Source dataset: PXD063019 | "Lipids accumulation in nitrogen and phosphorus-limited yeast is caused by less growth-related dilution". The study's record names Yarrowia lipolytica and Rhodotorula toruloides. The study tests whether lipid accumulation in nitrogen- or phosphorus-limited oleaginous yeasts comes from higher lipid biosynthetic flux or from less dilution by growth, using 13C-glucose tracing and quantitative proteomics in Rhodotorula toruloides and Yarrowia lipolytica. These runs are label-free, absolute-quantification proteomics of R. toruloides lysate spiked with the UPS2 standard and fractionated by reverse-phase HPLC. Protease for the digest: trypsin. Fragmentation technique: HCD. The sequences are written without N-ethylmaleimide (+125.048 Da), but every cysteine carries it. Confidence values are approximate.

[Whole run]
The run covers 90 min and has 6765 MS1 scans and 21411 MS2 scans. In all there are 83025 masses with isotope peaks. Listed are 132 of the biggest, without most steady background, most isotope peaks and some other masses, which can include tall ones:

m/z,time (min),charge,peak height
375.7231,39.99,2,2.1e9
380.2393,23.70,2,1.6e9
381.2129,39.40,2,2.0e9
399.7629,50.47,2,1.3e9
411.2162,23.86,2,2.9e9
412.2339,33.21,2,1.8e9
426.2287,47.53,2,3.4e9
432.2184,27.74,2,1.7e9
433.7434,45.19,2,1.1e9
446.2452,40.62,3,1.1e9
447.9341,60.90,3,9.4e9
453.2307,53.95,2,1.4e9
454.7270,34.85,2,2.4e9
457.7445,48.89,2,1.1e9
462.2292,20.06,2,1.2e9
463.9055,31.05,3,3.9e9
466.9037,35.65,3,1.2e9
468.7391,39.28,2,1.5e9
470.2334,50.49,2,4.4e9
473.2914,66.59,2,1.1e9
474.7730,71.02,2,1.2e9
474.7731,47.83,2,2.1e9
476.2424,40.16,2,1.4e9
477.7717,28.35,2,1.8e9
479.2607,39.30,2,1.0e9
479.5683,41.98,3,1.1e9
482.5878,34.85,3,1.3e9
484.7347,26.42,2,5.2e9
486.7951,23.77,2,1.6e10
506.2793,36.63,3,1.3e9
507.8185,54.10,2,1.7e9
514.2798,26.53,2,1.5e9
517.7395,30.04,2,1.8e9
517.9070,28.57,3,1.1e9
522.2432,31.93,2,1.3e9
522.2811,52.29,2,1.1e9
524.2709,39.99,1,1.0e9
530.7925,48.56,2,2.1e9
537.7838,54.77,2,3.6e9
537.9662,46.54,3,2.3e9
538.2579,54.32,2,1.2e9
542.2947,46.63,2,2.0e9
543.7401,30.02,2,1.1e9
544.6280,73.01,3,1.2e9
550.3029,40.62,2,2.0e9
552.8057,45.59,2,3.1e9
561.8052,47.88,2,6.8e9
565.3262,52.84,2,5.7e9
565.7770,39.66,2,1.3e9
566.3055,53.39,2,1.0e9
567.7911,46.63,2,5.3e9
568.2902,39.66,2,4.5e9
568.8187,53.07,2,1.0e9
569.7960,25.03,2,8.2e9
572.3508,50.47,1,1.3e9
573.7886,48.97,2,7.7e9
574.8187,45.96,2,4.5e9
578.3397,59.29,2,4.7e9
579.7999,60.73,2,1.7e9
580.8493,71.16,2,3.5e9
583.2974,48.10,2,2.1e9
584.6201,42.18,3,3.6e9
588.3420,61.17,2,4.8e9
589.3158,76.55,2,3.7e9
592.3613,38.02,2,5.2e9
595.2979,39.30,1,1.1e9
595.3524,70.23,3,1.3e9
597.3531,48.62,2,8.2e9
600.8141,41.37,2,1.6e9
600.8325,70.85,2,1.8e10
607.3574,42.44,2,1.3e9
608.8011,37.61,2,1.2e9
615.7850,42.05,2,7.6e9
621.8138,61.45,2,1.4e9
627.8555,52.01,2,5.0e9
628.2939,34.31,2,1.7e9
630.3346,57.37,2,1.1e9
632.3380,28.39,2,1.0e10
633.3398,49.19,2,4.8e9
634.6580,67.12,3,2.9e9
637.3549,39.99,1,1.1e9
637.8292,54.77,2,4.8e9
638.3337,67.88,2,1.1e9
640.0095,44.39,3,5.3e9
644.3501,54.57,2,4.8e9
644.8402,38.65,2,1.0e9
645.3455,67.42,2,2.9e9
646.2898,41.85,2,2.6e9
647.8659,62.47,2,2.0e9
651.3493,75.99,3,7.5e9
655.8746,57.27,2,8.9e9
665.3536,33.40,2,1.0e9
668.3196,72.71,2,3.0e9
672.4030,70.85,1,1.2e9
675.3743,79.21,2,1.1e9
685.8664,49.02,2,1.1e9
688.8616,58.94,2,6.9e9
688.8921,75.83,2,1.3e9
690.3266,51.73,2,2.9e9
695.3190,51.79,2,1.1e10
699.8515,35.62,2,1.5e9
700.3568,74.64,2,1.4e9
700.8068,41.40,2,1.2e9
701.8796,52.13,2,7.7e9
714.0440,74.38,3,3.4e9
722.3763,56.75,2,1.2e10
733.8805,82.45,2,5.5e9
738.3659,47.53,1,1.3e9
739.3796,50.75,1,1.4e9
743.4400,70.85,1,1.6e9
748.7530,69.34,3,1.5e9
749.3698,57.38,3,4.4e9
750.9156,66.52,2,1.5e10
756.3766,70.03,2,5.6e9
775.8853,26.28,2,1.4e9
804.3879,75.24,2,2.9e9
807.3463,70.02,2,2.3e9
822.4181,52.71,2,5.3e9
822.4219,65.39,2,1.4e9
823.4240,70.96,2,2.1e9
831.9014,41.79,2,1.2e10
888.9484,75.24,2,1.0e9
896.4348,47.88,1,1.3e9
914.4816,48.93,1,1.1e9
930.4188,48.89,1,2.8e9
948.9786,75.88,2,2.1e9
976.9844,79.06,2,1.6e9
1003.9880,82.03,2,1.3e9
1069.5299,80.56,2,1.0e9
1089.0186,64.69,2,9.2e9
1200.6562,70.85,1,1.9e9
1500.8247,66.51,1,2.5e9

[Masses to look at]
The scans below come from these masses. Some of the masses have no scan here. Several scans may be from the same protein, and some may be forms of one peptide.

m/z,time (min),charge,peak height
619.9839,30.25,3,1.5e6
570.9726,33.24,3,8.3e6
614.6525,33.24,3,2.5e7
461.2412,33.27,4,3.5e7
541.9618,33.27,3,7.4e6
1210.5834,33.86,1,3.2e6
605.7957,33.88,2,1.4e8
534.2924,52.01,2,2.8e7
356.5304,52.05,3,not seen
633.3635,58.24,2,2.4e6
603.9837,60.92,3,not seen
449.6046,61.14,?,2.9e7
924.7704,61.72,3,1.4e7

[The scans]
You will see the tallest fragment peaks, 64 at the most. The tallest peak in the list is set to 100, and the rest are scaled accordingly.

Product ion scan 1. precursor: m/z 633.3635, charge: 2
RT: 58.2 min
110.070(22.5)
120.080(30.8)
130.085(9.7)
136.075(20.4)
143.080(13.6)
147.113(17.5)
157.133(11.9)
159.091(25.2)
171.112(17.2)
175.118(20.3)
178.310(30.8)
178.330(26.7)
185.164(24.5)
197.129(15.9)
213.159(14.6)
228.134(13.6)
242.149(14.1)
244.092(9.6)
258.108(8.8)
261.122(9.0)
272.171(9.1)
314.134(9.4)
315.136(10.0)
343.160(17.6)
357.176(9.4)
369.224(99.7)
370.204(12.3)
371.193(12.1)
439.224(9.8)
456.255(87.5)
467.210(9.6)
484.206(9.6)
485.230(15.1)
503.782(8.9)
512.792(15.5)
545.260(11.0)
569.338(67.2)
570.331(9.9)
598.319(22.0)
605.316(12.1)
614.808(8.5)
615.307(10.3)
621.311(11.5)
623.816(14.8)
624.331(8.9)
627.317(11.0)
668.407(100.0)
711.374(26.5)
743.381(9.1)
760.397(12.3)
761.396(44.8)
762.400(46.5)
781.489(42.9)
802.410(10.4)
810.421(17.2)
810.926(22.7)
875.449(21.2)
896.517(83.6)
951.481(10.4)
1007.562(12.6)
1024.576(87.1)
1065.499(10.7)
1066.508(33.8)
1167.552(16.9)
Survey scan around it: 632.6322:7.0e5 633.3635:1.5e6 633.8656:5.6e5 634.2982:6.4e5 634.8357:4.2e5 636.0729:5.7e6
Marked peaks: [(668.407, "y6"), (369.224, "y3"), (456.255, "y4"), (1024.576, "y9"), (896.517, "y8"), (569.338, "y5"), (781.489, "y7"), (185.164, "int(IV-CO)"), (598.319, "b6"), (175.118, "y1"), (343.160, "int(VQD)"), (171.112, "int(AV)"), (512.792, "y9^2"), (485.230, "b5"), (213.159, "int(IV)"), (242.149, "b3"), (143.080, "b2"), (228.134, "int(VQ)"), (370.204, "b4"), (439.224, "y4-NH3"), (244.092, "int(QD)"), (357.176, "int(QDI)"), (272.171, "y2"), (503.782, "y9-H2O^2")]
Peptide matches:
1) AAVQDIVLSPPR, probability 99%
Source protein: BY PROTMAP: gi|472586996|gb|EMS24495.1| glucose inhibited division protein A [Rhodosporidium toruloides NP11] gi|647394819|emb|CDR36053.1| RHTO0S01e13168g1_1 [Rhodosporidium toruloides] (FGENESH: predicted gene_2.322, A0A0K3C9J3)

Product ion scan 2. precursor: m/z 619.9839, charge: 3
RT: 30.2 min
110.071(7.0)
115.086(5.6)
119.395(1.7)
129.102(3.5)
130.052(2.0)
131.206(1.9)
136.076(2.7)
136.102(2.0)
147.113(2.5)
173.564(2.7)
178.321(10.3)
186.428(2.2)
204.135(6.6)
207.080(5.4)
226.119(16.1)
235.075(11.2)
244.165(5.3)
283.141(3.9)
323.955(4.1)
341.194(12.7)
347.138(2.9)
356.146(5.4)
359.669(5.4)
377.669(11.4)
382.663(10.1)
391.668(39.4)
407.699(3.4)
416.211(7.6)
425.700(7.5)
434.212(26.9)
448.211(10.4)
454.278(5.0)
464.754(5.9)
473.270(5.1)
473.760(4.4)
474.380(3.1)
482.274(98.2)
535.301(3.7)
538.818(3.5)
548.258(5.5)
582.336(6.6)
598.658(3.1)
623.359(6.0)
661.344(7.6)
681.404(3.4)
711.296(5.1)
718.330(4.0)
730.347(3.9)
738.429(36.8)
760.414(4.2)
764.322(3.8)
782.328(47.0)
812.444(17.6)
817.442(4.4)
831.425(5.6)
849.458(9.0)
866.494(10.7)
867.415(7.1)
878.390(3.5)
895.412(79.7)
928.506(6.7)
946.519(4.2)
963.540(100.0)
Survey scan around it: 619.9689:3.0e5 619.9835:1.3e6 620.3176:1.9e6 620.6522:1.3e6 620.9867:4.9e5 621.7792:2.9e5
Marked peaks: [(963.540, "y9"), (482.274, "y9^2"), (895.412, "b8"), (782.328, "b7"), (391.668, "b7^2"), (738.429, "y7"), (812.444, "y15^2"), (226.119, "int(PQ)"), (341.194, "y3"), (235.075, "b2"), (866.494, "y8"), (448.211, "b8^2"), (382.663, "b7-H2O^2"), (849.458, "y8-NH3"), (661.344, "int(PQHNAL)"), (867.415, "a8"), (110.071, "imm H"), (582.336, "y5"), (204.135, "y2"), (548.258, "int(PQHNA)"), (207.080, "a2"), (356.146, "b6^2"), (711.296, "b6"), (454.278, "y4"), (473.760, "y9-NH3^2"), (946.519, "y9-NH3"), (718.330, "b7-CH4SO"), (283.141, "int(PQG)"), (764.322, "b7-H2O"), (538.818, "y10^2"), (129.102, "y1-H2O"), (878.390, "b8-NH3"), (681.404, "y6"), (598.658, "prec-CH4SO^3"), (147.113, "y1")]
Peptide matches:
1) M(ox)SPQHNALPQGVQIHGK, probability 99%
Source protein: Malate synthase (RHTO0S_01e05138g, A0A061AK45)

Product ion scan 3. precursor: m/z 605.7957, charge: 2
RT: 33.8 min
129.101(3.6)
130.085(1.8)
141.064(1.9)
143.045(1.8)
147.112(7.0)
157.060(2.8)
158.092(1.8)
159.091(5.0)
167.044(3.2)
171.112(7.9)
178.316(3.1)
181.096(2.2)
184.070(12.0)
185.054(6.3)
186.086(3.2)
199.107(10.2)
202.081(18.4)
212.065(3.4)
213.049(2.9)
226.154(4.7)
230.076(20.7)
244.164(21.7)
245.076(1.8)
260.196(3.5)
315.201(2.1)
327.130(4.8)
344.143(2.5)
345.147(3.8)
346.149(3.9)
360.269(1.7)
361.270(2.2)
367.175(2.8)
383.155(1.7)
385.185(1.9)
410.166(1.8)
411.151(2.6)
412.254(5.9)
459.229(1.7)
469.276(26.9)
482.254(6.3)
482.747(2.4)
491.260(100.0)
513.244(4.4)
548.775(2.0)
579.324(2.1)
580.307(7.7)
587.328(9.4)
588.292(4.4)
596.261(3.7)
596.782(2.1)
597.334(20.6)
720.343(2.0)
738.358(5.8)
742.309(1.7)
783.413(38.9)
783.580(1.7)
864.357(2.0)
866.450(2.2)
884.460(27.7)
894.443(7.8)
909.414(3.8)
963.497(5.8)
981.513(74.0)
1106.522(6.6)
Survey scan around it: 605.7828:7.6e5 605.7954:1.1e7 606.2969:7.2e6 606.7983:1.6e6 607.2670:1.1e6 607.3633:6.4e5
Marked peaks: [(491.260, "y9^2"), (981.513, "y9"), (783.413, "y7"), (884.460, "y8"), (469.276, "y5"), (244.164, "y2"), (230.076, "b2"), (597.334, "y6"), (202.081, "a2"), (199.107, "int(PT)"), (171.112, "int(PT-CO)"), (580.307, "y6-NH3"), (147.112, "y1"), (482.254, "y9-H2O^2"), (412.254, "y4"), (963.497, "y9-H2O"), (159.091, "imm W"), (327.130, "b3"), (226.154, "y2-H2O"), (513.244, "int(PTWQ)"), (129.101, "y1-H2O"), (212.065, "b2-H2O"), (186.086, "int(QG)"), (213.049, "b2-NH3"), (367.175, "int(PTW-H2O)"), (411.151, "b4-NH3"), (482.747, "y9-NH3^2"), (181.096, "int(PT-H2O)"), (866.450, "y8-H2O"), (315.201, "y3"), (548.775, "y10^2"), (385.185, "int(PTW)"), (158.092, "int(QG-CO)"), (130.085, "y1-NH3"), (410.166, "b4-H2O"), (742.309, "b6")]
Peptide matches:
1) NDPTWQGPAPK, probability 99%
Source protein: Malate synthase (RHTO0S_01e05138g, A0A061AK45)

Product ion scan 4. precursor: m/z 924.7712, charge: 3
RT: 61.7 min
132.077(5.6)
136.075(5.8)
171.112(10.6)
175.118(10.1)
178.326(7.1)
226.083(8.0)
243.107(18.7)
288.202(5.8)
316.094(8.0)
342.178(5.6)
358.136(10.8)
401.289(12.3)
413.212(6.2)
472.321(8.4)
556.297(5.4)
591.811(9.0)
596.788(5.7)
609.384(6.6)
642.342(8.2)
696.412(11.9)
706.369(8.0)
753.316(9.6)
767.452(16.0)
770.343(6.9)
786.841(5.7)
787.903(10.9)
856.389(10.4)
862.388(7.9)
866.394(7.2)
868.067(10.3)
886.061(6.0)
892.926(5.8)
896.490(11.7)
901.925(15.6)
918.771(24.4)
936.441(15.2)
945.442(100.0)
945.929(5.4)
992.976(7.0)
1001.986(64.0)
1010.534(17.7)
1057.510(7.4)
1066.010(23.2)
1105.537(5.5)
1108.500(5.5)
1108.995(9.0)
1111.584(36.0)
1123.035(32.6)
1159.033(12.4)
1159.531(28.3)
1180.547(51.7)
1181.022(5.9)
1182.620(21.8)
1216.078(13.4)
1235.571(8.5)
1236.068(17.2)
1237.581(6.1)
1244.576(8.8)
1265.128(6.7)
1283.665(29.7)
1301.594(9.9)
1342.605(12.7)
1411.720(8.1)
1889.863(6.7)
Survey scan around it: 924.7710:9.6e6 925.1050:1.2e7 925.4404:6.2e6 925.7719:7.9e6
Marked peaks: [(945.442, "y16^2"), (1001.986, "y17^2"), (1180.547, "y20^2"), (1111.584, "y10"), (1123.035, "y19^2"), (1283.665, "y12"), (918.771, "prec-H2O^3"), (1066.010, "y18^2"), (1182.620, "y11"), (243.107, "int(NQ)"), (1010.534, "y9"), (1236.068, "y21-NH3^2"), (767.452, "y7"), (901.925, "y15^2"), (936.441, "y16-H2O^2"), (401.289, "y3"), (696.412, "y6"), (896.490, "y8"), (787.903, "y14^2"), (358.136, "int(NQD)"), (171.112, "b2"), (868.067, "y22^3"), (175.118, "y1"), (1301.594, "y22^2"), (753.316, "b7-NH3"), (591.811, "y11^2"), (1244.576, "y21^2"), (1235.571, "y21-H2O^2"), (472.321, "y4"), (642.342, "y12^2"), (1411.720, "y13"), (706.369, "y13^2"), (316.094, "int(SC)"), (1057.510, "y18-NH3^2"), (866.394, "b8-NH3"), (992.976, "y17-H2O^2"), (770.343, "b7"), (1889.863, "y16"), (609.384, "y5"), (413.212, "b4"), (892.926, "y15-H2O^2"), (136.075, "imm Y"), (288.202, "y2"), (556.297, "y10^2")]
Peptide matches:
1) VANQDNQISCYQTATNEASHAIIR, probability 99%
Source protein: BY PROTMAP: gi|472586996|gb|EMS24495.1| glucose inhibited division protein A [Rhodosporidium toruloides NP11] gi|647394819|emb|CDR36053.1| RHTO0S01e13168g1_1 [Rhodosporidium toruloides] (FGENESH: predicted gene_2.322, A0A0K3C9J3)

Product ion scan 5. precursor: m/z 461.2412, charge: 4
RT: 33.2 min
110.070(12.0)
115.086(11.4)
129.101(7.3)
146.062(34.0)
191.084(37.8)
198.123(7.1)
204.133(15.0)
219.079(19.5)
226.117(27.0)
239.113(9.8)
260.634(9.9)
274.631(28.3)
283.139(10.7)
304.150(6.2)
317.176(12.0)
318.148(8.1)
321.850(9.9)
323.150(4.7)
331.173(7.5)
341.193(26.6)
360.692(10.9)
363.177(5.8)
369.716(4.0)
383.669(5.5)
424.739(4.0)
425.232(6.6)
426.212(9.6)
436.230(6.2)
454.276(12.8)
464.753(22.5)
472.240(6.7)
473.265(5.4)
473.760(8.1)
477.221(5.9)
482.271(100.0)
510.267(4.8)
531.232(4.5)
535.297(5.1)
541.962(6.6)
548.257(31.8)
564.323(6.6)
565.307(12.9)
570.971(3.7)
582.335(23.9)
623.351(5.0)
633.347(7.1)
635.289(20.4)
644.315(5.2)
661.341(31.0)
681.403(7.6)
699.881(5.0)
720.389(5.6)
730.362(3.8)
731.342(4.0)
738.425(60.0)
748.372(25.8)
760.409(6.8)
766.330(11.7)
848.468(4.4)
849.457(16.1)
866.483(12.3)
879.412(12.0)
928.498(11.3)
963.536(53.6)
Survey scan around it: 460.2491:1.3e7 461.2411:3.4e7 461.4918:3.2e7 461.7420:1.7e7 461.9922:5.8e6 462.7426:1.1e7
Compared with scan 2, the neutral mass is about 15.99 Da lighter. Shared peaks include scan 2's y3, y4, y5, y6, y7, y8, y9 and y9^2. Shifted by that mass, divided by the ion's charge: that scan's b2 to 219.079, b7 to 766.330, b7^2 to 383.669, b8 to 879.412.
Marked peaks: [(482.271, "y9^2"), (738.425, "y7"), (963.536, "y9"), (191.084, "a2"), (548.257, "int(PQHNA)"), (661.341, "int(PQHNAL)"), (226.117, "int(PQ)"), (341.193, "y3"), (582.335, "y5"), (219.079, "b2"), (849.457, "y8-NH3"), (204.133, "y2"), (565.307, "y5-NH3"), (454.276, "y4"), (866.483, "y8"), (110.070, "imm H"), (879.412, "b8"), (766.330, "b7"), (283.139, "int(PQG)"), (321.850, "y9^3"), (473.760, "y9-NH3^2"), (681.403, "y6"), (129.101, "y1-H2O"), (198.123, "int(PQ-CO)"), (541.962, "y15^3"), (425.232, "y8-NH3^2"), (436.230, "int(HNAL)"), (477.221, "int(PQHN)"), (363.177, "int(PQH)"), (383.669, "b7^2"), (623.351, "int(PQGVQI)"), (699.881, "y13^2"), (510.267, "int(PQGVQ)"), (369.716, "y7^2"), (570.971, "y16^3")]
Peptide matches:
1) MSPQHNALPQGVQIHGK, probability 99%
Source protein: Malate synthase (RHTO0S_01e05138g, A0A061AK45)

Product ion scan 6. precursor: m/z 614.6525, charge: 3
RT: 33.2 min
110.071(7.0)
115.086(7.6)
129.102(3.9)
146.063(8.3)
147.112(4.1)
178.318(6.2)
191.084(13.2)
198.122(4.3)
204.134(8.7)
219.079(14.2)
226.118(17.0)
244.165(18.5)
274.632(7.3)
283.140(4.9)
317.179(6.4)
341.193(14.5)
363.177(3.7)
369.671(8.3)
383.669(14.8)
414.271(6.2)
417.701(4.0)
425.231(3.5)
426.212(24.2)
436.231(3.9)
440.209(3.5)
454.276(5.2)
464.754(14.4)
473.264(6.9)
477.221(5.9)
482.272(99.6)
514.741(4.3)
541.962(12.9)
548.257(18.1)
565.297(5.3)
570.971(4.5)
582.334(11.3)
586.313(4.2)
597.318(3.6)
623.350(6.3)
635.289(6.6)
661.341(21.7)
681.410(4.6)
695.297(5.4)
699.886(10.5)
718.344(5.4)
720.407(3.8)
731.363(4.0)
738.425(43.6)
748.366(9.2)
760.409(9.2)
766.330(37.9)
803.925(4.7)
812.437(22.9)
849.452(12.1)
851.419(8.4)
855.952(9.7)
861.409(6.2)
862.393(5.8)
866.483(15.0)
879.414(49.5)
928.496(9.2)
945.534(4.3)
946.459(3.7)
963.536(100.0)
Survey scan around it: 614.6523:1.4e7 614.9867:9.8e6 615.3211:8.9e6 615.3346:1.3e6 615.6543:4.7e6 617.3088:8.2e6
The same neutral mass as scan 5, at another charge and at about the same time. Recurring here: that scan's y6, y7, y8, y9, y9^2, y13^2, y15^3 and y16^3.
Marked peaks: [(963.536, "y9"), (482.272, "y9^2"), (879.414, "b8"), (738.425, "y7"), (766.330, "b7"), (812.437, "y15^2"), (661.341, "int(PQHNAL)"), (548.257, "int(PQHNA)"), (226.118, "int(PQ)"), (866.483, "y8"), (383.669, "b7^2"), (341.193, "y3"), (219.079, "b2"), (191.084, "a2"), (541.962, "y15^3"), (849.452, "y8-NH3"), (582.334, "y5"), (699.886, "y13^2"), (855.952, "y16^2"), (204.134, "y2"), (851.419, "a8"), (110.071, "imm H"), (623.350, "int(PQGVQI)"), (861.409, "b8-H2O"), (477.221, "int(PQHN)"), (862.393, "b8-NH3"), (695.297, "b6"), (454.276, "y4"), (283.140, "int(PQG)"), (803.925, "y15-NH3^2"), (681.410, "y6"), (570.971, "y16^3"), (198.122, "int(PQ-CO)"), (147.112, "y1"), (436.231, "int(HNAL)"), (129.102, "y1-H2O"), (363.177, "int(PQH)"), (425.231, "y8-NH3^2"), (440.209, "b8^2")]
Peptide matches:
1) MSPQHNALPQGVQIHGK, probability 99%
Source protein: Malate synthase (RHTO0S_01e05138g, A0A061AK45)

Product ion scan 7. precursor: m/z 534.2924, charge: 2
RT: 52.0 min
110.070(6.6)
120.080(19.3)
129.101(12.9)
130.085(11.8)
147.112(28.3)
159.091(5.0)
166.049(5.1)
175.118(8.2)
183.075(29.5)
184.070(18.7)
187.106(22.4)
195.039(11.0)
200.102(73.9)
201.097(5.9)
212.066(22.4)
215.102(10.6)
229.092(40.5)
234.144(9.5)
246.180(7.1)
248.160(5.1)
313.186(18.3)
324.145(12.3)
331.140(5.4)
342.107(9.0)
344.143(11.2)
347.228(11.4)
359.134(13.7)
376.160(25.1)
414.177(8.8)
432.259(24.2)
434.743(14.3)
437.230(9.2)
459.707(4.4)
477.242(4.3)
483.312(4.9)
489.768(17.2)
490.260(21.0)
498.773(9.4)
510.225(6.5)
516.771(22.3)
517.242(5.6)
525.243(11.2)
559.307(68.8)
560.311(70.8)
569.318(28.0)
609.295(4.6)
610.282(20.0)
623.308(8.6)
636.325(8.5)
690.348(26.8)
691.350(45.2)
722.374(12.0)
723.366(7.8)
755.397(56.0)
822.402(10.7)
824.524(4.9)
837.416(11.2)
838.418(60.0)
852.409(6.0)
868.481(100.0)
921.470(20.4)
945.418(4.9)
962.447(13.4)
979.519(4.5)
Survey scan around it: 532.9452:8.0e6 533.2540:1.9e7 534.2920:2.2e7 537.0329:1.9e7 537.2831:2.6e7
Marked peaks: [(868.481, "y6"), (200.102, "b2"), (755.397, "y5"), (183.075, "b2-NH3"), (147.112, "y1"), (569.318, "y4"), (432.259, "y3"), (490.260, "y7-NH3^2"), (921.470, "b7"), (313.186, "b3"), (434.743, "y6^2"), (129.101, "y1-H2O"), (130.085, "y1-NH3"), (822.402, "b6"), (498.773, "y7^2"), (437.230, "int(LWH)"), (623.308, "int(LWHW)"), (636.325, "b5"), (246.180, "y2"), (110.070, "imm H"), (510.225, "int(WHW)"), (159.091, "imm W"), (609.295, "int(WHWV)"), (979.519, "y7-NH3")]
Peptide matches:
1) AQLWHWVK, probability 99%
Source protein: Malate synthase (RHTO0S_01e05138g, A0A061AK45)
Likely co-fragmented peptide: NNFMPDLSK [z=2] - b2 229.092, y2 234.144, y3 347.228, b3 376.160, y5 559.307, y6 690.348, y7 837.416

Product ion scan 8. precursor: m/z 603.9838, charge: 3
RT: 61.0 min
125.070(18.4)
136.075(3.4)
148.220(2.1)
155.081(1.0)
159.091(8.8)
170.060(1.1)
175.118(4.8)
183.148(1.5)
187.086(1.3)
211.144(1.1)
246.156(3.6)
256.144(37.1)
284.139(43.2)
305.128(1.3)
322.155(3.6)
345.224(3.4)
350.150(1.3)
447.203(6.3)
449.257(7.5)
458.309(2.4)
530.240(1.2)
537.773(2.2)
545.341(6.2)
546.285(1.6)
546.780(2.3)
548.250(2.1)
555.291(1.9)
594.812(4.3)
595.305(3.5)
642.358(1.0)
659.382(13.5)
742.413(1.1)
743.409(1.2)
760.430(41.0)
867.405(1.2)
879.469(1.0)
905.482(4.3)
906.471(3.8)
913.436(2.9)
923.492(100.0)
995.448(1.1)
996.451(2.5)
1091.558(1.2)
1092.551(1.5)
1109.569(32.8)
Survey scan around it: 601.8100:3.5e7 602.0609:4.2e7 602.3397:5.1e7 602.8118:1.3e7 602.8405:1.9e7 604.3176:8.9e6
Marked peaks: -
Peptide matches: no confident match

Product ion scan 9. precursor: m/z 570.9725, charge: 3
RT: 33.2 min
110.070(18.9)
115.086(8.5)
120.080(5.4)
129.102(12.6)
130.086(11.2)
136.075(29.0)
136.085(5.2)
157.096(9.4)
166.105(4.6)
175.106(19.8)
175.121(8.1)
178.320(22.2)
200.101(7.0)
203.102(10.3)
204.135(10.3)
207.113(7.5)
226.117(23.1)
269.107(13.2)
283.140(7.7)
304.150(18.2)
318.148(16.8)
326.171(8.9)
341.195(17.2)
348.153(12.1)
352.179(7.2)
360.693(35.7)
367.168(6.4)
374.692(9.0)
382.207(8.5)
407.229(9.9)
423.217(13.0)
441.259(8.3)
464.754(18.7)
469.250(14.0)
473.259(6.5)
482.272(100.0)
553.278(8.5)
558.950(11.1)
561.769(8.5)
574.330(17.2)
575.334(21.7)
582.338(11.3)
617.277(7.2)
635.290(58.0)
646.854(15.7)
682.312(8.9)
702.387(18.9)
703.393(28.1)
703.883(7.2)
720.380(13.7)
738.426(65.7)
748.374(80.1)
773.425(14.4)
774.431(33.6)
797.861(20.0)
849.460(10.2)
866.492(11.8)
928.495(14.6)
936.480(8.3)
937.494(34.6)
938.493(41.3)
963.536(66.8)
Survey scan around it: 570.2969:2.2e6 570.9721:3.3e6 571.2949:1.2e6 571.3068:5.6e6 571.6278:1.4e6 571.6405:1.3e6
Relative to scan 6, the neutral mass is about 131.04 Da lighter. The two peak together, so the shorter may have broken off the longer in the ion source. Recurring here: that scan's y2, y3, y5, y7, y8, y9 and y9^2. Shifted by that mass, divided by the ion's charge: that scan's b7 to 635.290 (b6 here), b7^2 to 318.148 (b6^2 here), b8 to 748.374 (b7 here), b8^2 to 374.692 (b7^2 here).
Marked peaks: [(482.272, "y9^2"), (748.374, "b7"), (963.536, "y9"), (738.426, "y7"), (635.290, "b6"), (226.117, "int(PQ)"), (110.070, "imm H"), (574.330, "y11^2"), (341.195, "y3"), (318.148, "b6^2"), (720.380, "a7"), (423.217, "b8^2"), (129.102, "y1-H2O"), (866.492, "y8"), (582.338, "y5"), (130.086, "y1-NH3"), (204.135, "y2"), (849.460, "y8-NH3"), (157.096, "a2"), (374.692, "b7^2"), (382.207, "int(PQGV)"), (283.140, "int(PQG)"), (617.277, "b6-H2O")]
Peptide matches:
1) SPQHNALPQGVQIHGK, probability 99%
Source protein: Malate synthase (RHTO0S_01e05138g, A0A061AK45)

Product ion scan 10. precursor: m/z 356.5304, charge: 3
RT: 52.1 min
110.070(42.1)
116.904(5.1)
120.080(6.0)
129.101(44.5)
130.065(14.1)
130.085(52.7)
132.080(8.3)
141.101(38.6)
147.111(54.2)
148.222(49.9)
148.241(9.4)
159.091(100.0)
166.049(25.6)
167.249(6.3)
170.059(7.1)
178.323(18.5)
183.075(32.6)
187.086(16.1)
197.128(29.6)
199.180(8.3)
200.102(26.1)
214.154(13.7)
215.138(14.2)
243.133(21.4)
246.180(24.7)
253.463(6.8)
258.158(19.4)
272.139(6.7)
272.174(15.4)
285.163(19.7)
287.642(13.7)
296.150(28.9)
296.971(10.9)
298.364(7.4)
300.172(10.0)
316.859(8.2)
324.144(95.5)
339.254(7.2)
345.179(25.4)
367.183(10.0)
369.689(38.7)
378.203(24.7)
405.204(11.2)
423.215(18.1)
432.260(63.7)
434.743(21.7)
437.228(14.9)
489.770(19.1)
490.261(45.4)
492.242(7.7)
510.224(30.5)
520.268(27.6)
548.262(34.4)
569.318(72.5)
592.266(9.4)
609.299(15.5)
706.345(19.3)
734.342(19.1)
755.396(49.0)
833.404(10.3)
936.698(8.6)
The same neutral mass as scan 7, in a different charge state and at about the same time. The peaks in common include that scan's b2, y1, y2, y3, y4, y5 and y6^2.
Marked peaks: [(159.091, "imm W"), (324.144, "int(WH)"), (569.318, "y4"), (432.260, "y3"), (147.111, "y1"), (130.085, "y1-NH3"), (755.396, "y5"), (490.261, "y7-NH3^2"), (129.101, "y1-H2O"), (110.070, "imm H"), (369.689, "y5-NH3^2"), (183.075, "b2-NH3"), (510.224, "int(WHW)"), (296.150, "int(WH-CO)"), (200.102, "b2"), (246.180, "y2"), (378.203, "y5^2"), (434.743, "y6^2"), (285.163, "y4^2"), (423.215, "int(HWV)"), (272.174, "int(LW-CO)"), (437.228, "int(LWH)"), (300.172, "int(LW)")]
Peptide matches:
1) AQLWHWVK, probability 99%
Source protein: Malate synthase (RHTO0S_01e05138g, A0A061AK45)

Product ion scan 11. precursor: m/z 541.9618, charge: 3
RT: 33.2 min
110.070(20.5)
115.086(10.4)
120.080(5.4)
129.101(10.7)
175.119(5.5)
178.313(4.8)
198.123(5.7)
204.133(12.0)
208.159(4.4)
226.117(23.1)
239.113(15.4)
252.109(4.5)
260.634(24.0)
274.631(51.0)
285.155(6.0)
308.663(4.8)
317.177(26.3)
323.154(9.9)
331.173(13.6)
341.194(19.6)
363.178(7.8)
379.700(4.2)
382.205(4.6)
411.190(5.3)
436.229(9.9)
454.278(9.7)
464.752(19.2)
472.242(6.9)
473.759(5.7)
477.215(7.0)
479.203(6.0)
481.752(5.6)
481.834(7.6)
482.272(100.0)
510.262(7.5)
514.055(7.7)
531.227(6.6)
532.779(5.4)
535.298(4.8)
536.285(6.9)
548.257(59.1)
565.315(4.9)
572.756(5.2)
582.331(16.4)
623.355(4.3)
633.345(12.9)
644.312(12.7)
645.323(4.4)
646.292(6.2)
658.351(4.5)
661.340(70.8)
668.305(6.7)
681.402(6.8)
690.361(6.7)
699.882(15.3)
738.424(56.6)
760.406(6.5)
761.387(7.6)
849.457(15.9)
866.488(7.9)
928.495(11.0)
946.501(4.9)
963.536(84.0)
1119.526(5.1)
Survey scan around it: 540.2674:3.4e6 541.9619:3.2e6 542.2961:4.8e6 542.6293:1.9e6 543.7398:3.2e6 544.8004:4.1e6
Against scan 9, the neutral mass is about 87.03 Da lighter. The two peak together, so the shorter may have broken off the longer in the ion source. Recurring here: scan 9's y2, y3, y5, y7, y8, y9 and y9^2. Moved by the same mass, divided by the ion's charge: scan 9's b6 to 548.257 (b5 here), b6^2 to 274.631 (b5^2 here), b7 to 661.340 (b6 here), b7^2 to 331.173 (b6^2 here), b8^2 to 379.700 (b7^2 here).
Marked peaks: [(482.272, "y9^2"), (963.536, "y9"), (661.340, "b6"), (548.257, "b5"), (738.424, "y7"), (274.631, "b5^2"), (226.117, "b2"), (110.070, "imm H"), (341.194, "y3"), (582.331, "y5"), (849.457, "y8-NH3"), (239.113, "b4^2"), (699.882, "y13^2"), (331.173, "b6^2"), (633.345, "b12-H2O^2"), (644.312, "b6-NH3"), (204.133, "y2"), (129.101, "y1-H2O"), (436.229, "int(HNAL)"), (454.278, "y4"), (866.488, "y8"), (363.178, "b3"), (510.262, "int(PQGVQ)"), (477.215, "b4"), (472.242, "b9^2"), (536.285, "prec-NH3^3"), (681.402, "y6"), (531.227, "b5-NH3"), (285.155, "int(QGV)"), (198.123, "a2"), (473.759, "y9-NH3^2"), (565.315, "y5-NH3"), (946.501, "y9-NH3"), (382.205, "int(PQGV)"), (252.109, "int(HN)"), (379.700, "b7^2")]
Peptide matches:
1) PQHNALPQGVQIHGK, probability 99%
Source protein: Malate synthase (RHTO0S_01e05138g, A0A061AK45)

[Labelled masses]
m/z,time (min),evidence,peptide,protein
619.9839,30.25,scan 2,M(ox)SPQHNALPQGVQIHGK,Malate synthase (A0A061AK45)
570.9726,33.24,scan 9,SPQHNALPQGVQIHGK,Malate synthase (A0A061AK45)
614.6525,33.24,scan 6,MSPQHNALPQGVQIHGK,Malate synthase (A0A061AK45)
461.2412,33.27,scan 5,MSPQHNALPQGVQIHGK,Malate synthase (A0A061AK45)
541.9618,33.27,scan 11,PQHNALPQGVQIHGK,Malate synthase (A0A061AK45)
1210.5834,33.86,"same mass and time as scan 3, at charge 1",NDPTWQGPAPK,Malate synthase (A0A061AK45)
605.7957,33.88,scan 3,NDPTWQGPAPK,Malate synthase (A0A061AK45)
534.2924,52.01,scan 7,AQLWHWVK,Malate synthase (A0A061AK45)
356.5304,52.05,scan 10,AQLWHWVK,Malate synthase (A0A061AK45)
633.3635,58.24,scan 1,AAVQDIVLSPPR,BY PROTMAP: gi|472586996|gb|EMS24495.1| glucose inhibited division protein A [Rhodosporidium toruloides NP11] gi|647394819|emb|CDR36053.1| RHTO0S01e13168g1_1 [Rhodosporidium toruloides] (A0A0K3C9J3)
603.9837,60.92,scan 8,not assigned,-
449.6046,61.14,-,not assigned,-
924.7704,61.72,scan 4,VANQDNQISCYQTATNEASHAIIR,BY PROTMAP: gi|472586996|gb|EMS24495.1| glucose inhibited division protein A [Rhodosporidium toruloides NP11] gi|647394819|emb|CDR36053.1| RHTO0S01e13168g1_1 [Rhodosporidium toruloides] (A0A0K3C9J3)

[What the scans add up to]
- Scans 1 and 4: 2 peptides of BY PROTMAP: gi|472586996|gb|EMS24495.1| glucose inhibited division protein A [Rhodosporidium toruloides NP11] gi|647394819|emb|CDR36053.1| RHTO0S01e13168g1_1 [Rhodosporidium toruloides] (FGENESH: predicted gene_2.322, A0A0K3C9J3). These scans cover residues 171-182 and 293-316 of its 706 residues.
- Scans 2, 3, 5, 6, 7, 9, 10 and 11: 5 peptides of Malate synthase (RHTO0S_01e05138g, A0A061AK45). These scans cover residues 6-22, 81-91 and 463-470 of its 546 residues.